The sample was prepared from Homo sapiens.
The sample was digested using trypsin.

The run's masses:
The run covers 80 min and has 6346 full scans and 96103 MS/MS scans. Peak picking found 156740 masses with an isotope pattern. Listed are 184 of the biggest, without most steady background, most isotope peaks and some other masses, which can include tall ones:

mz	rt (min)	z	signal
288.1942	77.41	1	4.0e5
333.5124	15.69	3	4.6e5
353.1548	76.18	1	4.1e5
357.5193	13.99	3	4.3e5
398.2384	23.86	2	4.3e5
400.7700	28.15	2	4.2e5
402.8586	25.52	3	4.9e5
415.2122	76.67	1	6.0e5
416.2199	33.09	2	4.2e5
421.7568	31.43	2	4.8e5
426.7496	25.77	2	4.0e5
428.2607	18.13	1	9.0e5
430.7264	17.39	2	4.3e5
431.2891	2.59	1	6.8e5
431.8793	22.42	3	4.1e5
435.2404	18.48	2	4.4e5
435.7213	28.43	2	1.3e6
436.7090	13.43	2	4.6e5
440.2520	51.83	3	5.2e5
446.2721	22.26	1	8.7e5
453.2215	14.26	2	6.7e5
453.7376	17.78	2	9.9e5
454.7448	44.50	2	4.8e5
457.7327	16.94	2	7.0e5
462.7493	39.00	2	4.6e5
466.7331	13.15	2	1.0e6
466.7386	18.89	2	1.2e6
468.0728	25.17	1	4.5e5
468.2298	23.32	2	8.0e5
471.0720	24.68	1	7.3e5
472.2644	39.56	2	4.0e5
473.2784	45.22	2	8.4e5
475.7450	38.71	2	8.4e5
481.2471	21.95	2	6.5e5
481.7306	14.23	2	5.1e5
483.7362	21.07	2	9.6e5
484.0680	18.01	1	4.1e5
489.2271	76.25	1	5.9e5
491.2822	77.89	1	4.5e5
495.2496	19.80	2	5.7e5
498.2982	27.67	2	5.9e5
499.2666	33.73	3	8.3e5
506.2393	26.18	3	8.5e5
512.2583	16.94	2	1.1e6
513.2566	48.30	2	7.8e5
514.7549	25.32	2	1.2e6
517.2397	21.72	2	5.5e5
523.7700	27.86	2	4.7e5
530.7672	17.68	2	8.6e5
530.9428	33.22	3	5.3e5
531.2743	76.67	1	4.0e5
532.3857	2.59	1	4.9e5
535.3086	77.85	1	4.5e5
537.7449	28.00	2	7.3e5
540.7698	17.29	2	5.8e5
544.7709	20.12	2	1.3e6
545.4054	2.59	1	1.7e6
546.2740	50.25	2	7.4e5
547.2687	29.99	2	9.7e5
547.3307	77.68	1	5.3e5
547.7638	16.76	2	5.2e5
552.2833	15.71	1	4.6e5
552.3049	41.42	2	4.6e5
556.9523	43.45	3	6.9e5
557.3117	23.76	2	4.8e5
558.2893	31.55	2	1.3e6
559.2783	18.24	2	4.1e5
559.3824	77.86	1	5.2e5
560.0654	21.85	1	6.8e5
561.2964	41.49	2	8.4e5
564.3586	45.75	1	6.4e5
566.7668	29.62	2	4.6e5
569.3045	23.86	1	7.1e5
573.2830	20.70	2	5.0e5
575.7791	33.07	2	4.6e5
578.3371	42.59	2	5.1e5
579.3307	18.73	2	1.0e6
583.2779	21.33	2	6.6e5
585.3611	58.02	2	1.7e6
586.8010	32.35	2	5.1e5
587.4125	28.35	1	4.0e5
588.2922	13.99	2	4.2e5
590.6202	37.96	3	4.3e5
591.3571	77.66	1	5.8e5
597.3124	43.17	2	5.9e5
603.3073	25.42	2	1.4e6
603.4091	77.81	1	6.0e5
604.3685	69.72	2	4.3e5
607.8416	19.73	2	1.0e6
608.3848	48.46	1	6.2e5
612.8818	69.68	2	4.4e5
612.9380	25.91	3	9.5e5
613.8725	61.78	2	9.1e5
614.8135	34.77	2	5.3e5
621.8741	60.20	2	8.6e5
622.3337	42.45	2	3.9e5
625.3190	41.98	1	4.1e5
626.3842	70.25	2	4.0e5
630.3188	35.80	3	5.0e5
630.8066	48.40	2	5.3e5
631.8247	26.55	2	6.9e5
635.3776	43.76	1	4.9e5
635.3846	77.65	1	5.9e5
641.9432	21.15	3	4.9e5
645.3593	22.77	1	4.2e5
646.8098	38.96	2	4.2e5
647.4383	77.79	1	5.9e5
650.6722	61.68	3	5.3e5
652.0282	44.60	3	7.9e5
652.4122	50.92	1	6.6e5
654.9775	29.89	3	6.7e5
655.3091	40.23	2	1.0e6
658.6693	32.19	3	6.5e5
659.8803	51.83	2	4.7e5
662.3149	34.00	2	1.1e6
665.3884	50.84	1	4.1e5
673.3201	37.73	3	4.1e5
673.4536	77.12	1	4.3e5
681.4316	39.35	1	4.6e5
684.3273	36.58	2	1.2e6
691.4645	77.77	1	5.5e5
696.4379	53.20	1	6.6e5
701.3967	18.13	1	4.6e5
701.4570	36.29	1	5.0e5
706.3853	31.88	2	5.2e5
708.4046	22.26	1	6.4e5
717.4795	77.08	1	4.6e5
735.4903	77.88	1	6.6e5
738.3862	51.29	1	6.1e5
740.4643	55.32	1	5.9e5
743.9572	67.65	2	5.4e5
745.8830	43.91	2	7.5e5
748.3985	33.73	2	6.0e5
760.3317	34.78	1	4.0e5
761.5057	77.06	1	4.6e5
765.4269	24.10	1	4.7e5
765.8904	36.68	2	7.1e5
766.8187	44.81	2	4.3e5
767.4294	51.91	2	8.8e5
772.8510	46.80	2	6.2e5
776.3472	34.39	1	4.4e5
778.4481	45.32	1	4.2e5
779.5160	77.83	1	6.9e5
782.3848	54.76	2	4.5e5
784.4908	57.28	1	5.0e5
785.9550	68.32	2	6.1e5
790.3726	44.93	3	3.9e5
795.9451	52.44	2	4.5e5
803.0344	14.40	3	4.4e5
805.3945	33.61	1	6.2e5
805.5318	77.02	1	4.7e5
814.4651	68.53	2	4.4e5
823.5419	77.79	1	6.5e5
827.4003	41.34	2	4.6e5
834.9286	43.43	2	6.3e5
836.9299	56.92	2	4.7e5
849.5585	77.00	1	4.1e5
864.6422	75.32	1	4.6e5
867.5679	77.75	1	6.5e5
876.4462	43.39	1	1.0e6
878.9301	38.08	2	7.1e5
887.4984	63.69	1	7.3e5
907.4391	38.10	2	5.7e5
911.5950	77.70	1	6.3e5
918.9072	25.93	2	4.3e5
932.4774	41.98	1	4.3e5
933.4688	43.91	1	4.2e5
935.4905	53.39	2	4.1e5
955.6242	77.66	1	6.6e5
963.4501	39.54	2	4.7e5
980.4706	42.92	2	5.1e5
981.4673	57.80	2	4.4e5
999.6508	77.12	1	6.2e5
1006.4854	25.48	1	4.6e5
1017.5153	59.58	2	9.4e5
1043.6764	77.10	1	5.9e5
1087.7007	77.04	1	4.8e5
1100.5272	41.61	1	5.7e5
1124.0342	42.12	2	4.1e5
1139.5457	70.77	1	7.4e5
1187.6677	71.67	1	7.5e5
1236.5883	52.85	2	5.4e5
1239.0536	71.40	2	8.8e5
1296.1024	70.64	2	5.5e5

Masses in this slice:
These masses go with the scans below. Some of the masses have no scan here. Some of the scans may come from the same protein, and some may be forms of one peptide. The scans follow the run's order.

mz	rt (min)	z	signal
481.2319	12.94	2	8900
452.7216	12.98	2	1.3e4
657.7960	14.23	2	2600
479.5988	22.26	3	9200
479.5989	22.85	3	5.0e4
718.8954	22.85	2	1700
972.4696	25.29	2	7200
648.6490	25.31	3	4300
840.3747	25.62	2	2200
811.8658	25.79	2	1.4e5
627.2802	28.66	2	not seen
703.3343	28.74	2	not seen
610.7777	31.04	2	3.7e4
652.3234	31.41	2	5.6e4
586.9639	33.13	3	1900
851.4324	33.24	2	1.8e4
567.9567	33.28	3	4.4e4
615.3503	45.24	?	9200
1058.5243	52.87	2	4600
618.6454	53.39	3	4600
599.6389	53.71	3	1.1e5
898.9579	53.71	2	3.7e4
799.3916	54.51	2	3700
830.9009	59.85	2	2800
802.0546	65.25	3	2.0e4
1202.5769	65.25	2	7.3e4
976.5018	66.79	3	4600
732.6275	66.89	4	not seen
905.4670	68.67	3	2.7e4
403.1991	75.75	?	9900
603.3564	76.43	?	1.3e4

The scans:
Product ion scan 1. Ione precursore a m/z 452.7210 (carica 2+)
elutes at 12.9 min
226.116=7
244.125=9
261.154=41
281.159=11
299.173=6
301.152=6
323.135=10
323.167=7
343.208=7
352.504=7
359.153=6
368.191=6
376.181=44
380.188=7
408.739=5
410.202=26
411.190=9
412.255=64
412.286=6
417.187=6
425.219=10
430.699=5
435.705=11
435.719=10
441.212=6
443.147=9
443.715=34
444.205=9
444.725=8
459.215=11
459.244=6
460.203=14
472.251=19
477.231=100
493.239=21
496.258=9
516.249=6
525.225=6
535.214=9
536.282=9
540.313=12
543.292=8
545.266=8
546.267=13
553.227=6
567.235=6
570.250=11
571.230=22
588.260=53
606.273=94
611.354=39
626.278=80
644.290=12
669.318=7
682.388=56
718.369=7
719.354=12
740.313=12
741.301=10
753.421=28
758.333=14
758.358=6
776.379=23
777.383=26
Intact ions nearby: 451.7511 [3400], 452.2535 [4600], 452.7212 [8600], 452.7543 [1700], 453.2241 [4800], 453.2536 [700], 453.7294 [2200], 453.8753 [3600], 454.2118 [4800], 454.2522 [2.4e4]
Fragment annotation: 261.154 -> y2; 376.181 -> y3; 477.231 -> y4; 606.273 -> y5; 719.354 -> y6; 776.379 -> y7; 299.173 -> b3; 644.290 -> b6; 758.333 -> b7; 359.153 -> y3-NH3; 459.215 -> y4-H2O; 460.203 -> y4-NH3; 588.260 -> y5-H2O; 281.159 -> b3-H2O; 410.202 -> b4-H2O; 411.190 -> b4-NH3; 626.278 -> b6-H2O; 741.301 -> b7-NH3; 443.715 -> precursor-H2O++; 444.205 -> precursor-NH3++
Peptide call: QGLETDNK
ID confidence: near certain
Protein: Myosin-10 (MYH10, P35580)

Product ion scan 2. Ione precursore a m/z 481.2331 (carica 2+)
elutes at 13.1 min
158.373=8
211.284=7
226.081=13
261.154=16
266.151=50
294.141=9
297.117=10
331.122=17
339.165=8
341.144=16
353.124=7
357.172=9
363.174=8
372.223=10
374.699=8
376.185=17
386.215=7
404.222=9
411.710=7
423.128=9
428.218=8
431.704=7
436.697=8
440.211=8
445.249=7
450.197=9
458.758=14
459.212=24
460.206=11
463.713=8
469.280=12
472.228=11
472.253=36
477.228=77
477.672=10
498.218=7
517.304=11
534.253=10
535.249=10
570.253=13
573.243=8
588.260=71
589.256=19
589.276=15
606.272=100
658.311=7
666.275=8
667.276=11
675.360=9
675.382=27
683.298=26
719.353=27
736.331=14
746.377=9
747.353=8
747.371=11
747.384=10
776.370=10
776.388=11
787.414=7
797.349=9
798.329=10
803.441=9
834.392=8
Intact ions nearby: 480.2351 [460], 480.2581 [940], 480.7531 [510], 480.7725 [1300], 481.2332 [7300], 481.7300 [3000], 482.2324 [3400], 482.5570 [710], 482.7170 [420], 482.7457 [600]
Fragment annotation: none
Peptide call: unassigned

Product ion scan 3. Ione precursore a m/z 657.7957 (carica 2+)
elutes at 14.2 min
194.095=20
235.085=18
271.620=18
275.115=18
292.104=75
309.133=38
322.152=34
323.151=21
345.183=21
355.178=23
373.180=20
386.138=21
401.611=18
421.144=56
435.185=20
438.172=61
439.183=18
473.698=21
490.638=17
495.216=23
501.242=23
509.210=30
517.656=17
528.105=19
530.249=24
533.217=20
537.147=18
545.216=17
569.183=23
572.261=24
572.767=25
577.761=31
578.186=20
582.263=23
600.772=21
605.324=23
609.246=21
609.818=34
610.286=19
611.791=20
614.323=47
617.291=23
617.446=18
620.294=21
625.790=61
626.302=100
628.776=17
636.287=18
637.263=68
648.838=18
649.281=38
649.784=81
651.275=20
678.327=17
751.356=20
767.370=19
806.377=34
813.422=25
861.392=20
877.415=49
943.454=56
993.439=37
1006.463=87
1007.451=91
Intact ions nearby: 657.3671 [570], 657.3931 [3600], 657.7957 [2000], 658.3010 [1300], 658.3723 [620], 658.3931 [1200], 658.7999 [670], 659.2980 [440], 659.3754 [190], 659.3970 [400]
Fragment annotation: 322.152 -> y2; 678.327 -> y5; 806.377 -> y6; 877.415 -> y7; 1006.463 -> y8; 600.772 -> y9++; 309.133 -> b2; 438.172 -> b3; 509.210 -> b4; 637.263 -> b5; 993.439 -> b8; 373.180 -> y3-CH4SO; 501.242 -> y4-CH4SO; 614.323 -> y5-CH4SO; 813.422 -> y7-CH4SO; 495.216 -> y8-NH3++; 292.104 -> b2-NH3; 421.144 -> b3-NH3; 861.392 -> b7-NH3; 649.281 -> precursor-NH3++
Peptide call: NH(+57.02)EAQIQDM(+15.99)R
ID confidence: toss-up
Next best: (+57.02)-NHEAQIQDM(+15.99)R (long shot)
Too few site-determining ions to place the modification firmly.
Protein: Myosin-10 (MYH10, P35580), if the peptide is right

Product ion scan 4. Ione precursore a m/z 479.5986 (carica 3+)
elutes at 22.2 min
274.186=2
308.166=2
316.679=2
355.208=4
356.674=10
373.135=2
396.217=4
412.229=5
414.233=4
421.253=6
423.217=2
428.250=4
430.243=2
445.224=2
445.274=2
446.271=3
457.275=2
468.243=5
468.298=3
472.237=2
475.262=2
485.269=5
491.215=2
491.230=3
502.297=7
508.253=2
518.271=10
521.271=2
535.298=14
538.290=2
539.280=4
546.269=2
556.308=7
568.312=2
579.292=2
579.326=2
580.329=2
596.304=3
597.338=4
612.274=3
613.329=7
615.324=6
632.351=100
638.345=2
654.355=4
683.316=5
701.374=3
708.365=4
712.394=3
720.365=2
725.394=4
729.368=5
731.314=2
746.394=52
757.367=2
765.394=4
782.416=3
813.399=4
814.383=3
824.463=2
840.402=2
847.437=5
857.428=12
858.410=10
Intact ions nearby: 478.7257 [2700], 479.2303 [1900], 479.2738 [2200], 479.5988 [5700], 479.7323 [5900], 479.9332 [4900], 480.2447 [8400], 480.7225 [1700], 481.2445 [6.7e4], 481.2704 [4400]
Fragment annotation: none
Peptide call: no reliable match

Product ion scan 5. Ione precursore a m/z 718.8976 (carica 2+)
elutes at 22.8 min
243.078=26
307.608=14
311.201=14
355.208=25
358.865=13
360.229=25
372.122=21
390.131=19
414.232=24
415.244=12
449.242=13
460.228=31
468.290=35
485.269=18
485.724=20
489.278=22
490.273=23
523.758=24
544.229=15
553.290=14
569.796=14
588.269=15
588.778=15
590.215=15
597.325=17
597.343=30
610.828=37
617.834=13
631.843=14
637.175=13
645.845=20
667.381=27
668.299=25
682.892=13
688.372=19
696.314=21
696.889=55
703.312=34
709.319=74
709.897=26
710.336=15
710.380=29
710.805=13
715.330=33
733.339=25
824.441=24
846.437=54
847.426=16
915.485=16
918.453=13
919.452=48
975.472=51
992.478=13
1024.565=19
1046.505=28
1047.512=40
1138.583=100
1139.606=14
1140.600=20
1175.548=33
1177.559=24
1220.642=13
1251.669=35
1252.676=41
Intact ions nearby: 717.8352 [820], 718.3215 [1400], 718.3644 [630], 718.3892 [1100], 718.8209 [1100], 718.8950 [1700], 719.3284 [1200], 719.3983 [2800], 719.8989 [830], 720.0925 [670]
Fragment annotation: 355.208 -> y3; 468.290 -> y4; 597.343 -> y5; 1138.583 -> y10; 569.796 -> y10++; 1251.669 -> y11; 414.232 -> b3; 485.269 -> b4; 645.845 -> b11++; 617.834 -> y11-NH3++; 709.897 -> precursor-H2O++; 710.380 -> precursor-NH3++; 1252.676 -> y11 isotope
Peptide call: (+57.02)-KLDAQVQELHAK
ID confidence: very likely
Protein: Myosin-10 (MYH10, P35580)

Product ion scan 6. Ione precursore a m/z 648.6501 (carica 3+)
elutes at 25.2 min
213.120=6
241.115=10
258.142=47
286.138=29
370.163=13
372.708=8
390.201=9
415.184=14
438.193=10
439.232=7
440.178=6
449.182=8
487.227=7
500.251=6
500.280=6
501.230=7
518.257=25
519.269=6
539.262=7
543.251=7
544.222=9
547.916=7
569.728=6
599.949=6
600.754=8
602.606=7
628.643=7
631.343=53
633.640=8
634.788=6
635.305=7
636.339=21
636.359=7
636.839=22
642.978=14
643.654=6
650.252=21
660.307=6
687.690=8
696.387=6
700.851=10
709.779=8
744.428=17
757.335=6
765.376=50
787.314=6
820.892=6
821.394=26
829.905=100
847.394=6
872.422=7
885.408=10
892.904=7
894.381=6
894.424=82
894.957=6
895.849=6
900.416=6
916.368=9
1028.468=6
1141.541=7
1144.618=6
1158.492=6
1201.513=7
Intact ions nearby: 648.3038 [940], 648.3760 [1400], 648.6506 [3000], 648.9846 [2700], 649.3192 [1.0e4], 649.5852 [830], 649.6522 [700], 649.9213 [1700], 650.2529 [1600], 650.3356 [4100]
Fragment annotation: 390.201 -> y3; 518.257 -> y4; 631.343 -> y5; 744.428 -> y6; 636.339 -> y10++; 700.851 -> y11++; 765.376 -> y12++; 829.905 -> y13++; 894.424 -> y14++; 286.138 -> b2; 415.184 -> b3; 544.222 -> b4; 600.754 -> b9++; 500.251 -> y4-H2O; 501.230 -> y4-NH3; 820.892 -> y13-H2O++; 821.394 -> y13-NH3++; 885.408 -> y14-H2O++; 258.142 -> a2; 642.978 -> precursor-NH3+++; 636.839 -> y10++ isotope
Peptide call: (+57.02)-VEEEEERNQILQNEK
ID confidence: very likely
Protein: Myosin-10 (MYH10, P35580)

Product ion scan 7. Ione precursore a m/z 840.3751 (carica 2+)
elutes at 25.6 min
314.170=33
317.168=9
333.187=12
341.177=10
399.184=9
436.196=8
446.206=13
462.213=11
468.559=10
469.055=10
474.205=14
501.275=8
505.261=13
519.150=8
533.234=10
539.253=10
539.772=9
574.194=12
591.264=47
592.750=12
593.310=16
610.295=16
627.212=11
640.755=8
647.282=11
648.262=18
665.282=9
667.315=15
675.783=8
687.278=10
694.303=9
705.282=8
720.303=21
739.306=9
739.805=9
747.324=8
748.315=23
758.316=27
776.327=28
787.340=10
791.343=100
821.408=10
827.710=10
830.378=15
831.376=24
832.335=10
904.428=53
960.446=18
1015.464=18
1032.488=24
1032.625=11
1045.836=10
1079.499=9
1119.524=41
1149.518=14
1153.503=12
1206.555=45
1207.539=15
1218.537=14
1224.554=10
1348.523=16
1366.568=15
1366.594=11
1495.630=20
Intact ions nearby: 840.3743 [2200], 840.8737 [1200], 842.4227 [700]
Fragment annotation: 462.213 -> y3; 591.264 -> y4; 720.303 -> y5; 791.343 -> y6; 904.428 -> y7; 1032.488 -> y8; 1119.524 -> y9; 1206.555 -> y10; 1366.568 -> y11; 1495.630 -> y12; 748.315 -> y12++; 314.170 -> b3; 474.205 -> b4; 648.262 -> b6; 776.327 -> b7; 960.446 -> b9; 1218.537 -> b11; 1015.464 -> y8-NH3; 739.306 -> y12-H2O++; 739.805 -> y12-NH3++; 758.316 -> b7-H2O; 446.206 -> a4; 831.376 -> precursor-H2O++
Peptide call: IAEC(+57.02)SSQLAEEE(+57.02)EK
ID confidence: long shot
Next best: IAEC(+57.02)SSQLAEEEE(+57.02)K (long shot); IAEC(+57.02)SSQLAEE(+57.02)EEK (long shot)
Too few site-determining ions to place the modification firmly.
Protein: Myosin-10 (MYH10, P35580), if the peptide is right

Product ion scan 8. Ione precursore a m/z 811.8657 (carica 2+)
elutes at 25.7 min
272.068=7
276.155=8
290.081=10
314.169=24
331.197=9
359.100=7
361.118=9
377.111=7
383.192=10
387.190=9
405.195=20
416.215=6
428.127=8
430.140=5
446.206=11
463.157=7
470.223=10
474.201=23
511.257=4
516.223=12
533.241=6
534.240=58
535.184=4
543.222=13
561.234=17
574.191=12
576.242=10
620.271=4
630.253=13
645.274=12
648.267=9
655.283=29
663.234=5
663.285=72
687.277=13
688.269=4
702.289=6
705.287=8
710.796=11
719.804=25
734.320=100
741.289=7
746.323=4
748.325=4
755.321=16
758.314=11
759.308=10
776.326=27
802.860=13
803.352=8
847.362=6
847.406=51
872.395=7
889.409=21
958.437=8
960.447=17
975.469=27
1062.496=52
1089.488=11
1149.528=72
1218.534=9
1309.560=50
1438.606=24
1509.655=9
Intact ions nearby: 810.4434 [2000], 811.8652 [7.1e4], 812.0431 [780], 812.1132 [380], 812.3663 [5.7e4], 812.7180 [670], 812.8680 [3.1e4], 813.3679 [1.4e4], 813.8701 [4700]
Fragment annotation: 276.155 -> y2; 405.195 -> y3; 534.240 -> y4; 663.285 -> y5; 734.320 -> y6; 847.406 -> y7; 975.469 -> y8; 1062.496 -> y9; 1149.528 -> y10; 1309.560 -> y11; 655.283 -> y11++; 1438.606 -> y12; 719.804 -> y12++; 755.321 -> y13++; 314.169 -> b3; 474.201 -> b4; 561.234 -> b5; 648.267 -> b6; 776.326 -> b7; 889.409 -> b8; 960.447 -> b9; 1089.488 -> b10; 1218.534 -> b11; 387.190 -> y3-H2O; 645.274 -> y5-H2O; 958.437 -> y8-NH3; 710.796 -> y12-H2O++; 746.323 -> y13-H2O++; 543.222 -> b5-H2O; 630.253 -> b6-H2O; 758.314 -> b7-H2O; 446.206 -> a4; 533.241 -> a5; 620.271 -> a6; 748.325 -> a7; 802.860 -> precursor-H2O++; 803.352 -> precursor-NH3++; 272.068 -> int. EC(+57.02)-H2O; 290.081 -> int. EC(+57.02); 359.100 -> int. EC(+57.02)S-H2O; 361.118 -> int. AEC(+57.02); 377.111 -> int. EC(+57.02)S; 416.215 -> int. SSQL; 463.157 -> int. C(+57.02)SSQ
Peptide call: IAEC(+57.02)SSQLAEEEEK
ID confidence: near certain
Protein: Myosin-10 (MYH10, P35580)

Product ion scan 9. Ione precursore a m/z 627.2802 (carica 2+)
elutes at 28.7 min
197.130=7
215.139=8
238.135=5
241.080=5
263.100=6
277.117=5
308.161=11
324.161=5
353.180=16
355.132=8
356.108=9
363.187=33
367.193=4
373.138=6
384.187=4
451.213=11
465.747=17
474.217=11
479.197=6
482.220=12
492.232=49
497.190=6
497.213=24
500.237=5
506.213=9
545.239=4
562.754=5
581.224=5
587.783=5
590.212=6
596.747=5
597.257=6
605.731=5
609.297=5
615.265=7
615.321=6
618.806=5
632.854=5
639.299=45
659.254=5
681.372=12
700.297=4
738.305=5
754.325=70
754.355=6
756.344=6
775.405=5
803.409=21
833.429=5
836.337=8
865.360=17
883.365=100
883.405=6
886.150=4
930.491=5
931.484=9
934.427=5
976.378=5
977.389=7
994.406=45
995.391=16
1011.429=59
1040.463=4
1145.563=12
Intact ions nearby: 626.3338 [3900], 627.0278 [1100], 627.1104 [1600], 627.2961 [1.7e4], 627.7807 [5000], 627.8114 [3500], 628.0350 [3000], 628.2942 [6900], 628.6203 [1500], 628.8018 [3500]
Fragment annotation: 363.187 -> y3; 492.232 -> y4; 639.299 -> y5; 754.325 -> y6; 883.365 -> y7; 1011.429 -> y8; 506.213 -> y8++; 562.754 -> y9++; 500.237 -> b4; 615.265 -> b5; 474.217 -> y4-H2O; 865.360 -> y7-H2O; 994.406 -> y8-NH3; 497.213 -> y8-H2O++; 353.180 -> b3-H2O; 482.220 -> b4-H2O; 597.257 -> b5-H2O; 215.139 -> a2; 277.117 -> int. FE; 373.138 -> int. QED
Peptide call: ELQEDFESEK
ID confidence: near certain
Protein: Myosin-10 (MYH10, P35580)

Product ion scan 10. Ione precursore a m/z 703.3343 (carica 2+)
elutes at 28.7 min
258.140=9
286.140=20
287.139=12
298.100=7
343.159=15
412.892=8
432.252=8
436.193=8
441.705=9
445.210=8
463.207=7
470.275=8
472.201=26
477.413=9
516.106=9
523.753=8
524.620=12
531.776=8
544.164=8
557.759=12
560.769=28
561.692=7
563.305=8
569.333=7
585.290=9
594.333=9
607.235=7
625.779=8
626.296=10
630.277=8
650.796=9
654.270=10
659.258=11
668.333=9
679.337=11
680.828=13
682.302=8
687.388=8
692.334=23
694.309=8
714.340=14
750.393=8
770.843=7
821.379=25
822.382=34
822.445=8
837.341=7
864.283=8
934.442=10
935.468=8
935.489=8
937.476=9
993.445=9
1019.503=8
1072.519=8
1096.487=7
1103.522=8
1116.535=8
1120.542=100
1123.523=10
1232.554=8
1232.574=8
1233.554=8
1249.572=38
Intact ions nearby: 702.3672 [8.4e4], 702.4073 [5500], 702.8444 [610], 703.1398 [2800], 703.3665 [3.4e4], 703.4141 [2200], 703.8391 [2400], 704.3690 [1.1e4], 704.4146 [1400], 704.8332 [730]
Fragment annotation: 432.252 -> y3; 563.305 -> y4; 692.334 -> y5; 821.379 -> y6; 1120.542 -> y9; 560.769 -> y9++; 1249.572 -> y10; 286.140 -> b2; 343.159 -> b3; 472.201 -> b4; 585.290 -> b5; 714.340 -> b6; 630.277 -> b10++; 523.753 -> y8-NH3++; 1103.522 -> y9-NH3; 1232.554 -> y10-NH3; 258.140 -> a2; 1233.554 -> y10-NH3 isotope
Peptide call: (+57.02)-VEGELEEMERK
ID confidence: very likely
Protein: Myosin-10 (MYH10, P35580)

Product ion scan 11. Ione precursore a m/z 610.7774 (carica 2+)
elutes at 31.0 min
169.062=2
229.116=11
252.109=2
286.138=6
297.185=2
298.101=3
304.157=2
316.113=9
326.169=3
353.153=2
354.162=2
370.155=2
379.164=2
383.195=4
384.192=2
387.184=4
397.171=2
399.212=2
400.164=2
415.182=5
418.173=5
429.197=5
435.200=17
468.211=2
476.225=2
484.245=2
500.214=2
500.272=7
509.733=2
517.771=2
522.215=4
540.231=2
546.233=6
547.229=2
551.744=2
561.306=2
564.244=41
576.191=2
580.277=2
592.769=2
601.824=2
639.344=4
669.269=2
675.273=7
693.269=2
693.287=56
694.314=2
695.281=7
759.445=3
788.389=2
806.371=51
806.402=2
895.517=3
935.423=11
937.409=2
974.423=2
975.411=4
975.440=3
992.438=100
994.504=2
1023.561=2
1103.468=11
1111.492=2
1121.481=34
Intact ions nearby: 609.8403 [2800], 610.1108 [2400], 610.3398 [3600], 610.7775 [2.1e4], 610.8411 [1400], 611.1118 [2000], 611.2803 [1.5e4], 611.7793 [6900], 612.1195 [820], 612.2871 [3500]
Fragment annotation: 304.157 -> y2; 435.200 -> y3; 564.244 -> y4; 693.287 -> y5; 806.371 -> y6; 935.423 -> y7; 468.211 -> y7++; 992.438 -> y8; 1121.481 -> y9; 229.116 -> b2; 286.138 -> b3; 415.182 -> b4; 418.173 -> y3-NH3; 546.233 -> y4-H2O; 547.229 -> y4-NH3; 675.273 -> y5-H2O; 974.423 -> y8-H2O; 975.411 -> y8-NH3; 1103.468 -> y9-H2O; 397.171 -> b4-H2O; 387.184 -> a4; 298.101 -> int. EGE-H2O; 316.113 -> int. EGE; 429.197 -> int. EGEL
Peptide call: VEGELEEMER
ID confidence: near certain
Protein: Myosin-10 (MYH10, P35580)

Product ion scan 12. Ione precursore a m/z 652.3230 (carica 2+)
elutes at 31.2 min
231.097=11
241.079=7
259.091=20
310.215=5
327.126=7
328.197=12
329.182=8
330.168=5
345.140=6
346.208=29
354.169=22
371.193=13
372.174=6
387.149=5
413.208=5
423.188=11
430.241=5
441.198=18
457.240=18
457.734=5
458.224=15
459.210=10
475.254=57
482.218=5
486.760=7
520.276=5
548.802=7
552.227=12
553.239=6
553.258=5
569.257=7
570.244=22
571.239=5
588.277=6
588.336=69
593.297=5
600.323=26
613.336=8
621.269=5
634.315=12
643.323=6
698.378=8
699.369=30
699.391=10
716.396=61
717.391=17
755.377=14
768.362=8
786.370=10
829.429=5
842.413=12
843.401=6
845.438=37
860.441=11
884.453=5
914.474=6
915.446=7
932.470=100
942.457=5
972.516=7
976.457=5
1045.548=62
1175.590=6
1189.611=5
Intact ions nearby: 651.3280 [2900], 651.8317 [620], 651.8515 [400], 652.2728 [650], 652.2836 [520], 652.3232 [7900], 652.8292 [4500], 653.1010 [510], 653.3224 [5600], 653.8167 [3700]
Fragment annotation: 346.208 -> y3; 475.254 -> y4; 588.336 -> y5; 716.396 -> y6; 845.438 -> y7; 932.470 -> y8; 1045.548 -> y9; 259.091 -> b2; 372.174 -> b3; 459.210 -> b4; 328.197 -> y3-H2O; 329.182 -> y3-NH3; 457.240 -> y4-H2O; 458.224 -> y4-NH3; 698.378 -> y6-H2O; 699.369 -> y6-NH3; 915.446 -> y8-NH3; 457.734 -> y8-H2O++; 241.079 -> b2-H2O; 354.169 -> b3-H2O; 441.198 -> b4-H2O; 570.244 -> b5-H2O; 231.097 -> a2; 643.323 -> precursor-H2O++; 330.168 -> int. ELS; 345.140 -> int. SEQ; 371.193 -> int. EQL
Peptide call: EELSEQLEQAK
ID confidence: near certain
Protein: Myosin-10 (MYH10, P35580)

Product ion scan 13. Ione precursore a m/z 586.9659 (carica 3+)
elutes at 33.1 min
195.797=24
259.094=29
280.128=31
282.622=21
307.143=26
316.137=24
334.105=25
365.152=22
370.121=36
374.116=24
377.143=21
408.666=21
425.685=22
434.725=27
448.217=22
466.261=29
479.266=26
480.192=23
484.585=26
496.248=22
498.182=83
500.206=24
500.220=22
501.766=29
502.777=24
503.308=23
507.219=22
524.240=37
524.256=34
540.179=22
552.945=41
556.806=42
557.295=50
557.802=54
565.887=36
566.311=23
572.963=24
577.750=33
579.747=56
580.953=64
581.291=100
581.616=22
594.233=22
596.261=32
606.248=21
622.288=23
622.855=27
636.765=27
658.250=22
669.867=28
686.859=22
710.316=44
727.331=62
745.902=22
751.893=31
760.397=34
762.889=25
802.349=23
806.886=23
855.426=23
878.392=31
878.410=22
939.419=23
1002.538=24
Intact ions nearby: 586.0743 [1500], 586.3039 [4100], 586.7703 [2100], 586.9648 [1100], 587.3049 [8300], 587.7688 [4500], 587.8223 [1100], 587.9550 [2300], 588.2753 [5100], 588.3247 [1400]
Fragment annotation: 466.261 -> y7++; 1002.538 -> y8; 686.859 -> y11++; 806.886 -> b13++; 556.806 -> y9-H2O++; 557.295 -> y9-NH3++; 370.121 -> b3-NH3; 498.182 -> b4-H2O; 580.953 -> precursor-H2O+++; 581.291 -> precursor-NH3+++; 557.802 -> y9-NH3++ isotope
Peptide call: QEEELQAKDE(+57.02)ELLK
ID confidence: long shot
Next best: QEEELQAKDEE(+57.02)LLK (long shot); QEEELQAKD(+57.02)EELLK (long shot)
Too few site-determining ions to place the modification firmly.
Protein: Myosin-10 (MYH10, P35580), if the peptide is right

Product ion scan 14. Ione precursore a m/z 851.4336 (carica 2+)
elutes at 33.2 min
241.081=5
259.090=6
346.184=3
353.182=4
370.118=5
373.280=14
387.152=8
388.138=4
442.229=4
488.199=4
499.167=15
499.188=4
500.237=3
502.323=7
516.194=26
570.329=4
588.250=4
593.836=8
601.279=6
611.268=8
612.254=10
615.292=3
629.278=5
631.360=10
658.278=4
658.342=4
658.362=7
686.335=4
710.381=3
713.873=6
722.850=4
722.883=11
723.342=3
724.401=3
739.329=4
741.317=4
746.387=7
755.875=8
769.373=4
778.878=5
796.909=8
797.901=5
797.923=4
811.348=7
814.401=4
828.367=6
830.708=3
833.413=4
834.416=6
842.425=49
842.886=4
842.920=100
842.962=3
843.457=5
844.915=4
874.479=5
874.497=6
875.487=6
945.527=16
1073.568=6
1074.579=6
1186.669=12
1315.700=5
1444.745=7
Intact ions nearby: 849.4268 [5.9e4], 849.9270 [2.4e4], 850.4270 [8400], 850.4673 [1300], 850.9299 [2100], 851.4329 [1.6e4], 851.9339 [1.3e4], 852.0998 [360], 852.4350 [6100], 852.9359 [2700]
Fragment annotation: 373.280 -> y3; 502.323 -> y4; 631.360 -> y5; 746.387 -> y6; 874.497 -> y7; 945.527 -> y8; 1073.568 -> y9; 1186.669 -> y10; 593.836 -> y10++; 1315.700 -> y11; 658.362 -> y11++; 1444.745 -> y12; 722.883 -> y12++; 387.152 -> b3; 516.194 -> b4; 629.278 -> b5; 828.367 -> b7; 713.873 -> y12-H2O++; 778.878 -> y13-NH3++; 241.081 -> b2-NH3; 370.118 -> b3-NH3; 499.167 -> b4-NH3; 611.268 -> b5-H2O; 612.254 -> b5-NH3; 739.329 -> b6-H2O; 811.348 -> b7-NH3; 769.373 -> b13-H2O++; 488.199 -> a4; 601.279 -> a5; 842.425 -> precursor-H2O++; 842.920 -> precursor-NH3++; 388.138 -> int. EEE; 442.229 -> int. ELQA; 500.237 -> int. EELQ; 1074.579 -> y9 isotope
Peptide call: QEEELQAKDEELLK
ID confidence: near certain
Protein: Myosin-10 (MYH10, P35580)

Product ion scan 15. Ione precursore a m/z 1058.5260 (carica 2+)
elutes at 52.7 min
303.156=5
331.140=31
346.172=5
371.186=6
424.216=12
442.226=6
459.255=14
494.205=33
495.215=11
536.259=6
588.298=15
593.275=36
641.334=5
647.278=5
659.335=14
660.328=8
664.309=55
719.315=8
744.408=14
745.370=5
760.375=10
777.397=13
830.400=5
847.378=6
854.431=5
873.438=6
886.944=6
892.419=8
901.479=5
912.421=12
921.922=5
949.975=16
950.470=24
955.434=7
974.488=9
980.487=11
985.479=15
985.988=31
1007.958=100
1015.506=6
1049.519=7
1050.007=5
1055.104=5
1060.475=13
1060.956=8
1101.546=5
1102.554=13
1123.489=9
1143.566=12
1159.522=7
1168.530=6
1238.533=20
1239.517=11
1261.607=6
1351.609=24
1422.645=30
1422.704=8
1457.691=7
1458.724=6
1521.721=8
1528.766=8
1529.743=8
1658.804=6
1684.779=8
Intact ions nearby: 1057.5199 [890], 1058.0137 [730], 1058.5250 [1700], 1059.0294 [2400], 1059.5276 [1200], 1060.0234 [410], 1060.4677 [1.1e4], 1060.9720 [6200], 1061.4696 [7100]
Fragment annotation: 346.172 -> y3; 459.255 -> y4; 588.298 -> y5; 659.335 -> y6; 1015.506 -> y9; 1143.566 -> y10; 745.370 -> b7; 1101.546 -> b10; 1457.691 -> b13; 1528.766 -> b14; 949.975 -> b17++; 985.479 -> b18++; 442.226 -> y4-NH3; 641.334 -> y6-H2O; 1684.779 -> y15-H2O; 664.309 -> b12-NH3++; 1049.519 -> precursor-H2O++; 1050.007 -> precursor-NH3++; 950.470 -> b17++ isotope; 985.988 -> b18++ isotope
Peptide call: KLDGETTDLQDQIAELQAQ
ID confidence: near certain
Protein: Myosin-10 (MYH10, P35580)

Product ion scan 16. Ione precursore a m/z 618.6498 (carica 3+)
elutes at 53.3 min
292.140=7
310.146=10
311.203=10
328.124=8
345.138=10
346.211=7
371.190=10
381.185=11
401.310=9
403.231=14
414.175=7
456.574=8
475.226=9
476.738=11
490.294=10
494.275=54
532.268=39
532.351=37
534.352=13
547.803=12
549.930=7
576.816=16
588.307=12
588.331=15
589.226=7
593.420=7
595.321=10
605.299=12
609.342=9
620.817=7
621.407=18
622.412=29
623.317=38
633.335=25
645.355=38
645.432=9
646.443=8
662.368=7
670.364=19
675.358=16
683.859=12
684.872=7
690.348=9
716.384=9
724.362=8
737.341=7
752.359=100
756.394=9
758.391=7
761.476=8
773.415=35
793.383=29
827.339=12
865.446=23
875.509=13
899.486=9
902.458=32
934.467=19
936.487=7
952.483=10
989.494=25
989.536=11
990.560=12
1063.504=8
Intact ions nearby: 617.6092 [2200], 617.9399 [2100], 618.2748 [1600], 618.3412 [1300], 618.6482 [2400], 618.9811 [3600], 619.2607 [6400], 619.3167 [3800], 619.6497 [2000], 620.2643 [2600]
Fragment annotation: 346.211 -> y3; 532.268 -> y4; 645.355 -> y5; 773.415 -> y6; 902.458 -> y7; 989.494 -> y8; 310.146 -> b3; 381.185 -> b4; 494.275 -> b5; 623.317 -> b6; 752.359 -> b7; 865.446 -> b8; 952.483 -> b9; 476.738 -> b9++; 605.299 -> b11++; 756.394 -> y6-NH3; 292.140 -> b3-H2O; 934.467 -> b9-H2O; 1063.504 -> b10-H2O; 595.321 -> a6; 724.362 -> a7
Peptide call: HATALEELSEQLE(+57.02)QAK
ID confidence: likely
Protein: Myosin-10 (MYH10, P35580), if the peptide is right

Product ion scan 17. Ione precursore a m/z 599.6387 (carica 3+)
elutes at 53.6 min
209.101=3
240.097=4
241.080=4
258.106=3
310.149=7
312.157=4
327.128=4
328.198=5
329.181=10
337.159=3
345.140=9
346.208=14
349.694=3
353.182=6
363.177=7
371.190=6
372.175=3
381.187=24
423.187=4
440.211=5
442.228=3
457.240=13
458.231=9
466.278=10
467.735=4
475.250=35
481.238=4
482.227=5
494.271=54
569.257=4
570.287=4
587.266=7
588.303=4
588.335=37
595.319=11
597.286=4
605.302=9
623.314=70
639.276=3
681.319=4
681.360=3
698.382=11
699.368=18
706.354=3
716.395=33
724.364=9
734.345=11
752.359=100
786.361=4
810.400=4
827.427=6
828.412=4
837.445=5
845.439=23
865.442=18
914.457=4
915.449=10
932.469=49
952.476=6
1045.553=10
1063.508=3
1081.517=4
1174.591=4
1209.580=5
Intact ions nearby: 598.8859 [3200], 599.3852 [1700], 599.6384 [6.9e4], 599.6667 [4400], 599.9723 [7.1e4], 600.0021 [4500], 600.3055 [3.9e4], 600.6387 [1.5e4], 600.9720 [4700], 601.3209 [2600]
Compared with scan 12, the neutral mass is about 493.26 Da heavier. The peaks in common include scan 12's y3, y4, y5, y6, y7, y8 and y9. Moved by the same mass: scan 12's b2 to 752.359 (b7 here), b3 to 865.442 (b8 here), b4 to 952.476 (b9 here).
Fragment annotation: 346.208 -> y3; 475.250 -> y4; 588.335 -> y5; 716.395 -> y6; 845.439 -> y7; 932.469 -> y8; 1045.553 -> y9; 1174.591 -> y10; 209.101 -> b2; 310.149 -> b3; 381.187 -> b4; 494.271 -> b5; 623.314 -> b6; 312.157 -> b6++; 752.359 -> b7; 865.442 -> b8; 952.476 -> b9; 1081.517 -> b10; 1209.580 -> b11; 328.198 -> y3-H2O; 329.181 -> y3-NH3; 457.240 -> y4-H2O; 458.231 -> y4-NH3; 698.382 -> y6-H2O; 699.368 -> y6-NH3; 349.694 -> y6-H2O++; 827.427 -> y7-H2O; 828.412 -> y7-NH3; 914.457 -> y8-H2O; 915.449 -> y8-NH3; 363.177 -> b4-H2O; 734.345 -> b7-H2O; 467.735 -> b9-H2O++; 1063.508 -> b10-H2O; 466.278 -> a5; 595.319 -> a6; 724.364 -> a7; 837.445 -> a8; 240.097 -> int. EQ-H2O; 258.106 -> int. EQ; 327.128 -> int. SEQ-H2O; 345.140 -> int. SEQ; 353.182 -> int. EQL-H2O; 371.190 -> int. EQL; 372.175 -> int. LEE; 442.228 -> int. LEQA
Peptide call: HATALEELSEQLEQAK
ID confidence: near certain
Protein: Myosin-10 (MYH10, P35580)

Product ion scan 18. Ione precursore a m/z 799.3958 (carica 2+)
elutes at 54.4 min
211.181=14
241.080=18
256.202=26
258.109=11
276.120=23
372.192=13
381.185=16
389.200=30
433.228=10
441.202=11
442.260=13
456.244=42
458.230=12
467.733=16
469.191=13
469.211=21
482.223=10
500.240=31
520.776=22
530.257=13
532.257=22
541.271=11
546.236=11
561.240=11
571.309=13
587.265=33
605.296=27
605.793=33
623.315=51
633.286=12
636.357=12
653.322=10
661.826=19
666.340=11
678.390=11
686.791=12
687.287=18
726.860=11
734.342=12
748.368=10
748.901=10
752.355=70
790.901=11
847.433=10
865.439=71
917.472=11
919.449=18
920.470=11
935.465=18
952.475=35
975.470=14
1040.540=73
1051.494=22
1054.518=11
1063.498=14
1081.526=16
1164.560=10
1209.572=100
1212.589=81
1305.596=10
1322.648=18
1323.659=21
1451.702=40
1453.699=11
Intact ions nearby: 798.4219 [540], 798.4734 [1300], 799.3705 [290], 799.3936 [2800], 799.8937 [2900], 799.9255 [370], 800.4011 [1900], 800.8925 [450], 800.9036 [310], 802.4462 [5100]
Against scan 17, this peptide measures about 199.12 Da lighter. Shared peaks include that scan's b4, b6, b7, b8, b9, b10 and b11. Shifted by that mass: scan 17's y10 to 975.470 (y8 here).
Fragment annotation: 276.120 -> y2; 389.200 -> y3; 975.470 -> y8; 381.185 -> b4; 623.315 -> b6; 752.355 -> b7; 865.439 -> b8; 433.228 -> b8++; 952.475 -> b9; 1081.526 -> b10; 541.271 -> b10++; 1209.572 -> b11; 605.296 -> b11++; 1322.648 -> b12; 661.826 -> b12++; 1451.702 -> b13; 258.109 -> y2-H2O; 500.240 -> y4-NH3; 734.342 -> b7-H2O; 847.433 -> b8-H2O; 467.733 -> b9-H2O++; 1063.498 -> b10-H2O; 532.257 -> b10-H2O++; 653.322 -> b12-NH3++; 605.793 -> b11++ isotope; 1323.659 -> b12 isotope
Peptide call: HATALEELSEQLEQ
ID confidence: near certain
Protein: Myosin-10 (MYH10, P35580)

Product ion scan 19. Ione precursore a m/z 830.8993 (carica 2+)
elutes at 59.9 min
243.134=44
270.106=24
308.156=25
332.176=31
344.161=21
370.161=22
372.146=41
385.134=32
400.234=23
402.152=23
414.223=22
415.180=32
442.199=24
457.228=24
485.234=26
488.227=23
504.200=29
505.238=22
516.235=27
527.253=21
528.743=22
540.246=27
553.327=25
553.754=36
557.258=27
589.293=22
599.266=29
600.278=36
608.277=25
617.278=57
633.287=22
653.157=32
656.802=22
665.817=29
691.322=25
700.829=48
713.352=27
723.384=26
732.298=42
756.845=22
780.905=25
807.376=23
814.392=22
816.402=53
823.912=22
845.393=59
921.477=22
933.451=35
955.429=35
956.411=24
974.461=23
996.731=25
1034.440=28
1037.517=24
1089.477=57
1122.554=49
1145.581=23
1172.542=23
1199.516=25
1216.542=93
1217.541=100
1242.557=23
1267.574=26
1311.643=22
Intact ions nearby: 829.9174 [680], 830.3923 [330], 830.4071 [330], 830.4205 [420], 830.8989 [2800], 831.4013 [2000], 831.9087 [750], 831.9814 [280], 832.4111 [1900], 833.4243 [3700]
Fragment annotation: 332.176 -> y3; 816.402 -> y7; 1145.581 -> y10; 415.180 -> b4; 516.235 -> b5; 617.278 -> b6; 732.298 -> b7; 845.393 -> b8; 1216.542 -> b11; 243.134 -> y2-H2O; 599.266 -> b6-H2O; 955.429 -> b9-H2O; 956.411 -> b9-NH3; 1199.516 -> b11-NH3; 485.234 -> int. LQDQ; 1217.541 -> b11 isotope
Peptide call: LDGETTDLQDQIAEL
ID confidence: near certain
Protein: Myosin-10 (MYH10, P35580)

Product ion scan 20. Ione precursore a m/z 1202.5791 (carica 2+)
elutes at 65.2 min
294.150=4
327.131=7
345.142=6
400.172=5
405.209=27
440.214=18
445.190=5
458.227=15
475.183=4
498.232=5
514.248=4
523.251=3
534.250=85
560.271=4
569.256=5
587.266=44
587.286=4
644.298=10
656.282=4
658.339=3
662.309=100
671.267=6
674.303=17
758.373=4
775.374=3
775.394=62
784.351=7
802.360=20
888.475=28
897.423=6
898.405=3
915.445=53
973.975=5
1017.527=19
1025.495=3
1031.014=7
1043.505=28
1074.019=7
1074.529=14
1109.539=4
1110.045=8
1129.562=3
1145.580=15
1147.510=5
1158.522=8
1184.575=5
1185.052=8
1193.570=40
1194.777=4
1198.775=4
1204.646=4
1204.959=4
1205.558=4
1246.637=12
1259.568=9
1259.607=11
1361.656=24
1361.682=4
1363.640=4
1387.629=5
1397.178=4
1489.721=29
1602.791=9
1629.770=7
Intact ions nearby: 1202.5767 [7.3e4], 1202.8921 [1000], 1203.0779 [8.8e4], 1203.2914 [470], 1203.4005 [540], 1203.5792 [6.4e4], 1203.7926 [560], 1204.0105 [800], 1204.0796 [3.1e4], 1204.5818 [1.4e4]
Fragment annotation: 405.209 -> y3; 534.250 -> y4; 662.309 -> y5; 775.394 -> y6; 888.475 -> y7; 1017.527 -> y8; 1145.580 -> y9; 1246.637 -> y10; 1361.656 -> y11; 1489.721 -> y12; 1602.791 -> y13; 973.975 -> y16++; 1074.019 -> y18++; 1109.539 -> y19++; 345.142 -> b4; 458.227 -> b5; 587.266 -> b6; 674.303 -> b7; 802.360 -> b8; 915.445 -> b9; 1043.505 -> b10; 1158.522 -> b11; 1259.568 -> b12; 1387.629 -> b13; 1629.770 -> b15; 644.298 -> y5-H2O; 758.373 -> y6-NH3; 327.131 -> b4-H2O; 440.214 -> b5-H2O; 569.256 -> b6-H2O; 656.282 -> b7-H2O; 784.351 -> b8-H2O; 897.423 -> b9-H2O; 898.405 -> b9-NH3; 1025.495 -> b10-H2O; 1193.570 -> precursor-H2O++; 1074.529 -> y18++ isotope; 1110.045 -> y19++ isotope
Peptide call: DAASLESQLQDTQELLQEETR
ID confidence: near certain
Protein: Myosin-10 (MYH10, P35580)

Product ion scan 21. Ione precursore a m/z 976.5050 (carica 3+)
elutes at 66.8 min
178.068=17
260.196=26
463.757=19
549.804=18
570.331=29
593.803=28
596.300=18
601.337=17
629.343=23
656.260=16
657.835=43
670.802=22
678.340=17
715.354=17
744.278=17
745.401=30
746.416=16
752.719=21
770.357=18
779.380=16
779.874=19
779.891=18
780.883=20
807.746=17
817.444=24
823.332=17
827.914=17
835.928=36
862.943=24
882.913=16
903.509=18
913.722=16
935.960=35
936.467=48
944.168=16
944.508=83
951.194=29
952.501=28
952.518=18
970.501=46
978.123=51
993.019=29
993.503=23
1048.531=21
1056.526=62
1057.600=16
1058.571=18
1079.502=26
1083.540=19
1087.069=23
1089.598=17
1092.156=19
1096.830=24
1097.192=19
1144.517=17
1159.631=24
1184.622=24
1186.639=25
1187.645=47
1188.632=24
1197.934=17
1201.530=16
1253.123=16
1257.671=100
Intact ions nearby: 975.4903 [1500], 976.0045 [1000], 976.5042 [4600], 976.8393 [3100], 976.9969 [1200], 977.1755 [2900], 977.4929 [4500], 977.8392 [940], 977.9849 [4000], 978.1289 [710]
Fragment annotation: 260.196 -> y2; 745.401 -> y6; 944.508 -> y8; 1057.600 -> y9; 1186.639 -> y10; 1257.671 -> y11; 629.343 -> y11++; 570.331 -> b4; 593.803 -> b10++; 657.835 -> b11++; 715.354 -> b12++; 779.380 -> b13++; 835.928 -> b14++; 935.960 -> b16++; 1056.526 -> b18++; 463.757 -> y8-H2O++; 862.943 -> y15-NH3++; 1083.540 -> b19-NH3++; 970.501 -> precursor-H2O+++; 936.467 -> b16++ isotope
Peptide call: (+57.02)-RKLDGETTDLQDQIAELQAQIDELK
ID confidence: long shot
Next best: RKLD(+57.02)GETTDLQDQIAELQAQIDELK (long shot); RKLDGE(+57.02)TTDLQDQIAELQAQIDELK (long shot); RKLDGETTD(+57.02)LQDQIAELQAQIDELK (long shot)
Too few site-determining ions to place the modification firmly.
Protein: Myosin-10 (MYH10, P35580), if the peptide is right

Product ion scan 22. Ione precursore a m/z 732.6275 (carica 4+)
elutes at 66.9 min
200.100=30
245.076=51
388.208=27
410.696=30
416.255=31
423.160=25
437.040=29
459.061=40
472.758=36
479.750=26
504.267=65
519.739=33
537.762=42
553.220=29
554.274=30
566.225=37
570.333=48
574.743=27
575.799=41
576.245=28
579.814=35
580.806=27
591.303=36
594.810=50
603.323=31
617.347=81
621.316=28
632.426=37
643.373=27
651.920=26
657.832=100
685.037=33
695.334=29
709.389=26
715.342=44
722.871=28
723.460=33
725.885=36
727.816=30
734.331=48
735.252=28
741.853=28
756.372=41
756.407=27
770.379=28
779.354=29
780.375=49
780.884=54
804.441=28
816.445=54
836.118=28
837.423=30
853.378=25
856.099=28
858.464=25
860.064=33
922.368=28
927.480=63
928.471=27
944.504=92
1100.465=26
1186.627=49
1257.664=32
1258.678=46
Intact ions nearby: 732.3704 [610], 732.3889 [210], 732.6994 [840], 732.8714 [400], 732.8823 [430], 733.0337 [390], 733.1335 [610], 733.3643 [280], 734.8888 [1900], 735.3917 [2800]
Fragment annotation: 504.267 -> y4; 617.347 -> y5; 816.445 -> y7; 944.504 -> y8; 472.758 -> y8++; 1257.664 -> y11; 570.333 -> b4; 756.407 -> b6; 479.750 -> b8++; 1186.627 -> b10; 657.832 -> b11++; 715.342 -> b12++; 927.480 -> y8-NH3; 770.379 -> b13-H2O++; 1258.678 -> y11 isotope
Peptide call: (+57.02)-RKLDGETTDLQDQIAELQAQIDELK
ID confidence: long shot
Protein: Myosin-10 (MYH10, P35580), if the peptide is right

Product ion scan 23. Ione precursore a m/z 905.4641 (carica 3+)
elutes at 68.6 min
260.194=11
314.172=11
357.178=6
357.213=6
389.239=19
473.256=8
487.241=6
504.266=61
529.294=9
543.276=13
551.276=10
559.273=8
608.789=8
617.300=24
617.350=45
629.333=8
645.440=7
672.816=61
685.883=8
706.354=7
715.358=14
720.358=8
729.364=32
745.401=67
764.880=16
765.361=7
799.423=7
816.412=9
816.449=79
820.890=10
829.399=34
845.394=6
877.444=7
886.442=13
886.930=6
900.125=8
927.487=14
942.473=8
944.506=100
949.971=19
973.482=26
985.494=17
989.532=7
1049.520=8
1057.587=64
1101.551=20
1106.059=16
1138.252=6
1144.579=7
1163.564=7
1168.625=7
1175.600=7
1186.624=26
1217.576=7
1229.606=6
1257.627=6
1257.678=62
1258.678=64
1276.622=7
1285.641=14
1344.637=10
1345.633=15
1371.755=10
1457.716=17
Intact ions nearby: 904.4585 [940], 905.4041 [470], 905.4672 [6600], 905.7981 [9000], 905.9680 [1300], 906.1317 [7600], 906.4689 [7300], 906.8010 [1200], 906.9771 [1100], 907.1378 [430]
Against scan 15, this peptide measures about 598.33 Da heavier. Recurring here: that scan's b10, b13, b17++ and b18++. Shifted by that mass: scan 15's y3 to 944.506 (y8 here), y4 to 1057.587 (y9 here), y5 to 1186.624 (y10 here), y6 to 1257.678 (y11 here).
Fragment annotation: 260.194 -> y2; 389.239 -> y3; 504.266 -> y4; 617.350 -> y5; 745.401 -> y6; 816.449 -> y7; 944.506 -> y8; 1057.587 -> y9; 529.294 -> y9++; 1186.624 -> y10; 1257.678 -> y11; 629.333 -> y11++; 685.883 -> y12++; 357.213 -> b3; 543.276 -> b5; 973.482 -> b9; 487.241 -> b9++; 1101.551 -> b10; 551.276 -> b10++; 608.789 -> b11++; 1344.637 -> b12; 672.816 -> b12++; 1457.716 -> b13; 729.364 -> b13++; 764.880 -> b14++; 829.399 -> b15++; 949.971 -> b17++; 985.494 -> b18++; 1049.520 -> b19++; 1106.059 -> b20++; 1163.564 -> b21++; 799.423 -> y7-NH3; 927.487 -> y8-NH3; 1168.625 -> y10-H2O; 720.358 -> b13-H2O++; 820.890 -> b15-NH3++; 877.444 -> b16-NH3++; 314.172 -> int. IAE; 357.178 -> int. DLQ; 1258.678 -> y11 isotope; 1345.633 -> b12 isotope
Peptide call: KLDGETTDLQDQIAELQAQIDELK
ID confidence: near certain
Protein: Myosin-10 (MYH10, P35580)

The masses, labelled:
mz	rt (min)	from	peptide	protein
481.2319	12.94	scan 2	unknown	-
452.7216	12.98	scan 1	QGLETDNK	MYH10
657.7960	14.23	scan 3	NH(+57.02)EAQIQDM(+15.99)R (only a guess)	MYH10, if the peptide is right
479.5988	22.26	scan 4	unknown	-
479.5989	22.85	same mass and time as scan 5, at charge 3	(+57.02)-KLDAQVQELHAK	MYH10
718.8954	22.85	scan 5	(+57.02)-KLDAQVQELHAK	MYH10
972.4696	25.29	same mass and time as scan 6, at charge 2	(+57.02)-VEEEEERNQILQNEK	MYH10
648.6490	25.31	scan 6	(+57.02)-VEEEEERNQILQNEK	MYH10
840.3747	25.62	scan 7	IAEC(+57.02)SSQLAEEE(+57.02)EK (only a guess)	MYH10, if the peptide is right
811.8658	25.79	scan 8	IAEC(+57.02)SSQLAEEEEK	MYH10
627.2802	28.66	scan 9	ELQEDFESEK	MYH10
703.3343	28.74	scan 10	(+57.02)-VEGELEEMERK	MYH10
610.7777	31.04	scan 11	VEGELEEMER	MYH10
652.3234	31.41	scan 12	EELSEQLEQAK	MYH10
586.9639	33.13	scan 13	QEEELQAKDE(+57.02)ELLK (only a guess)	MYH10, if the peptide is right
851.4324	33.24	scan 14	QEEELQAKDEELLK	MYH10
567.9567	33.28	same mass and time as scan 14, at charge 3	QEEELQAKDEELLK	MYH10
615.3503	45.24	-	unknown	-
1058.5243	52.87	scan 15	KLDGETTDLQDQIAELQAQ	MYH10
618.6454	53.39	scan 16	HATALEELSEQLE(+57.02)QAK (uncertain)	MYH10, if the peptide is right
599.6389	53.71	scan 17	HATALEELSEQLEQAK	MYH10
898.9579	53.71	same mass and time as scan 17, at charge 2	HATALEELSEQLEQAK	MYH10
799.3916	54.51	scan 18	HATALEELSEQLEQ	MYH10
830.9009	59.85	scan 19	LDGETTDLQDQIAEL	MYH10
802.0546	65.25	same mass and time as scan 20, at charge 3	DAASLESQLQDTQELLQEETR	MYH10
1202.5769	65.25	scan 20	DAASLESQLQDTQELLQEETR	MYH10
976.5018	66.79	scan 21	(+57.02)-RKLDGETTDLQDQIAELQAQIDELK (only a guess)	MYH10, if the peptide is right
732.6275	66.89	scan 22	(+57.02)-RKLDGETTDLQDQIAELQAQIDELK (only a guess)	MYH10, if the peptide is right
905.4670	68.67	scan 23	KLDGETTDLQDQIAELQAQIDELK	MYH10
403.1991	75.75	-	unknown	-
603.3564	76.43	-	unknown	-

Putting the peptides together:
- Scans 1, 5, 6, 8, 9, 10, 11, 12, 14, 15, 17, 18, 19, 20 and 23: 15 peptides of Myosin-10 (MYH10, P35580). These scans cover residues 850-863, 871-881, 931-945, 1008-1021, 1059-1082, 1122-1131, 1201-1216, 1227-1234, 1256-1267 and 1309-1329 of its 1976 residues. Scans 3, 7, 13, 16, 21 and 22 may belong here too.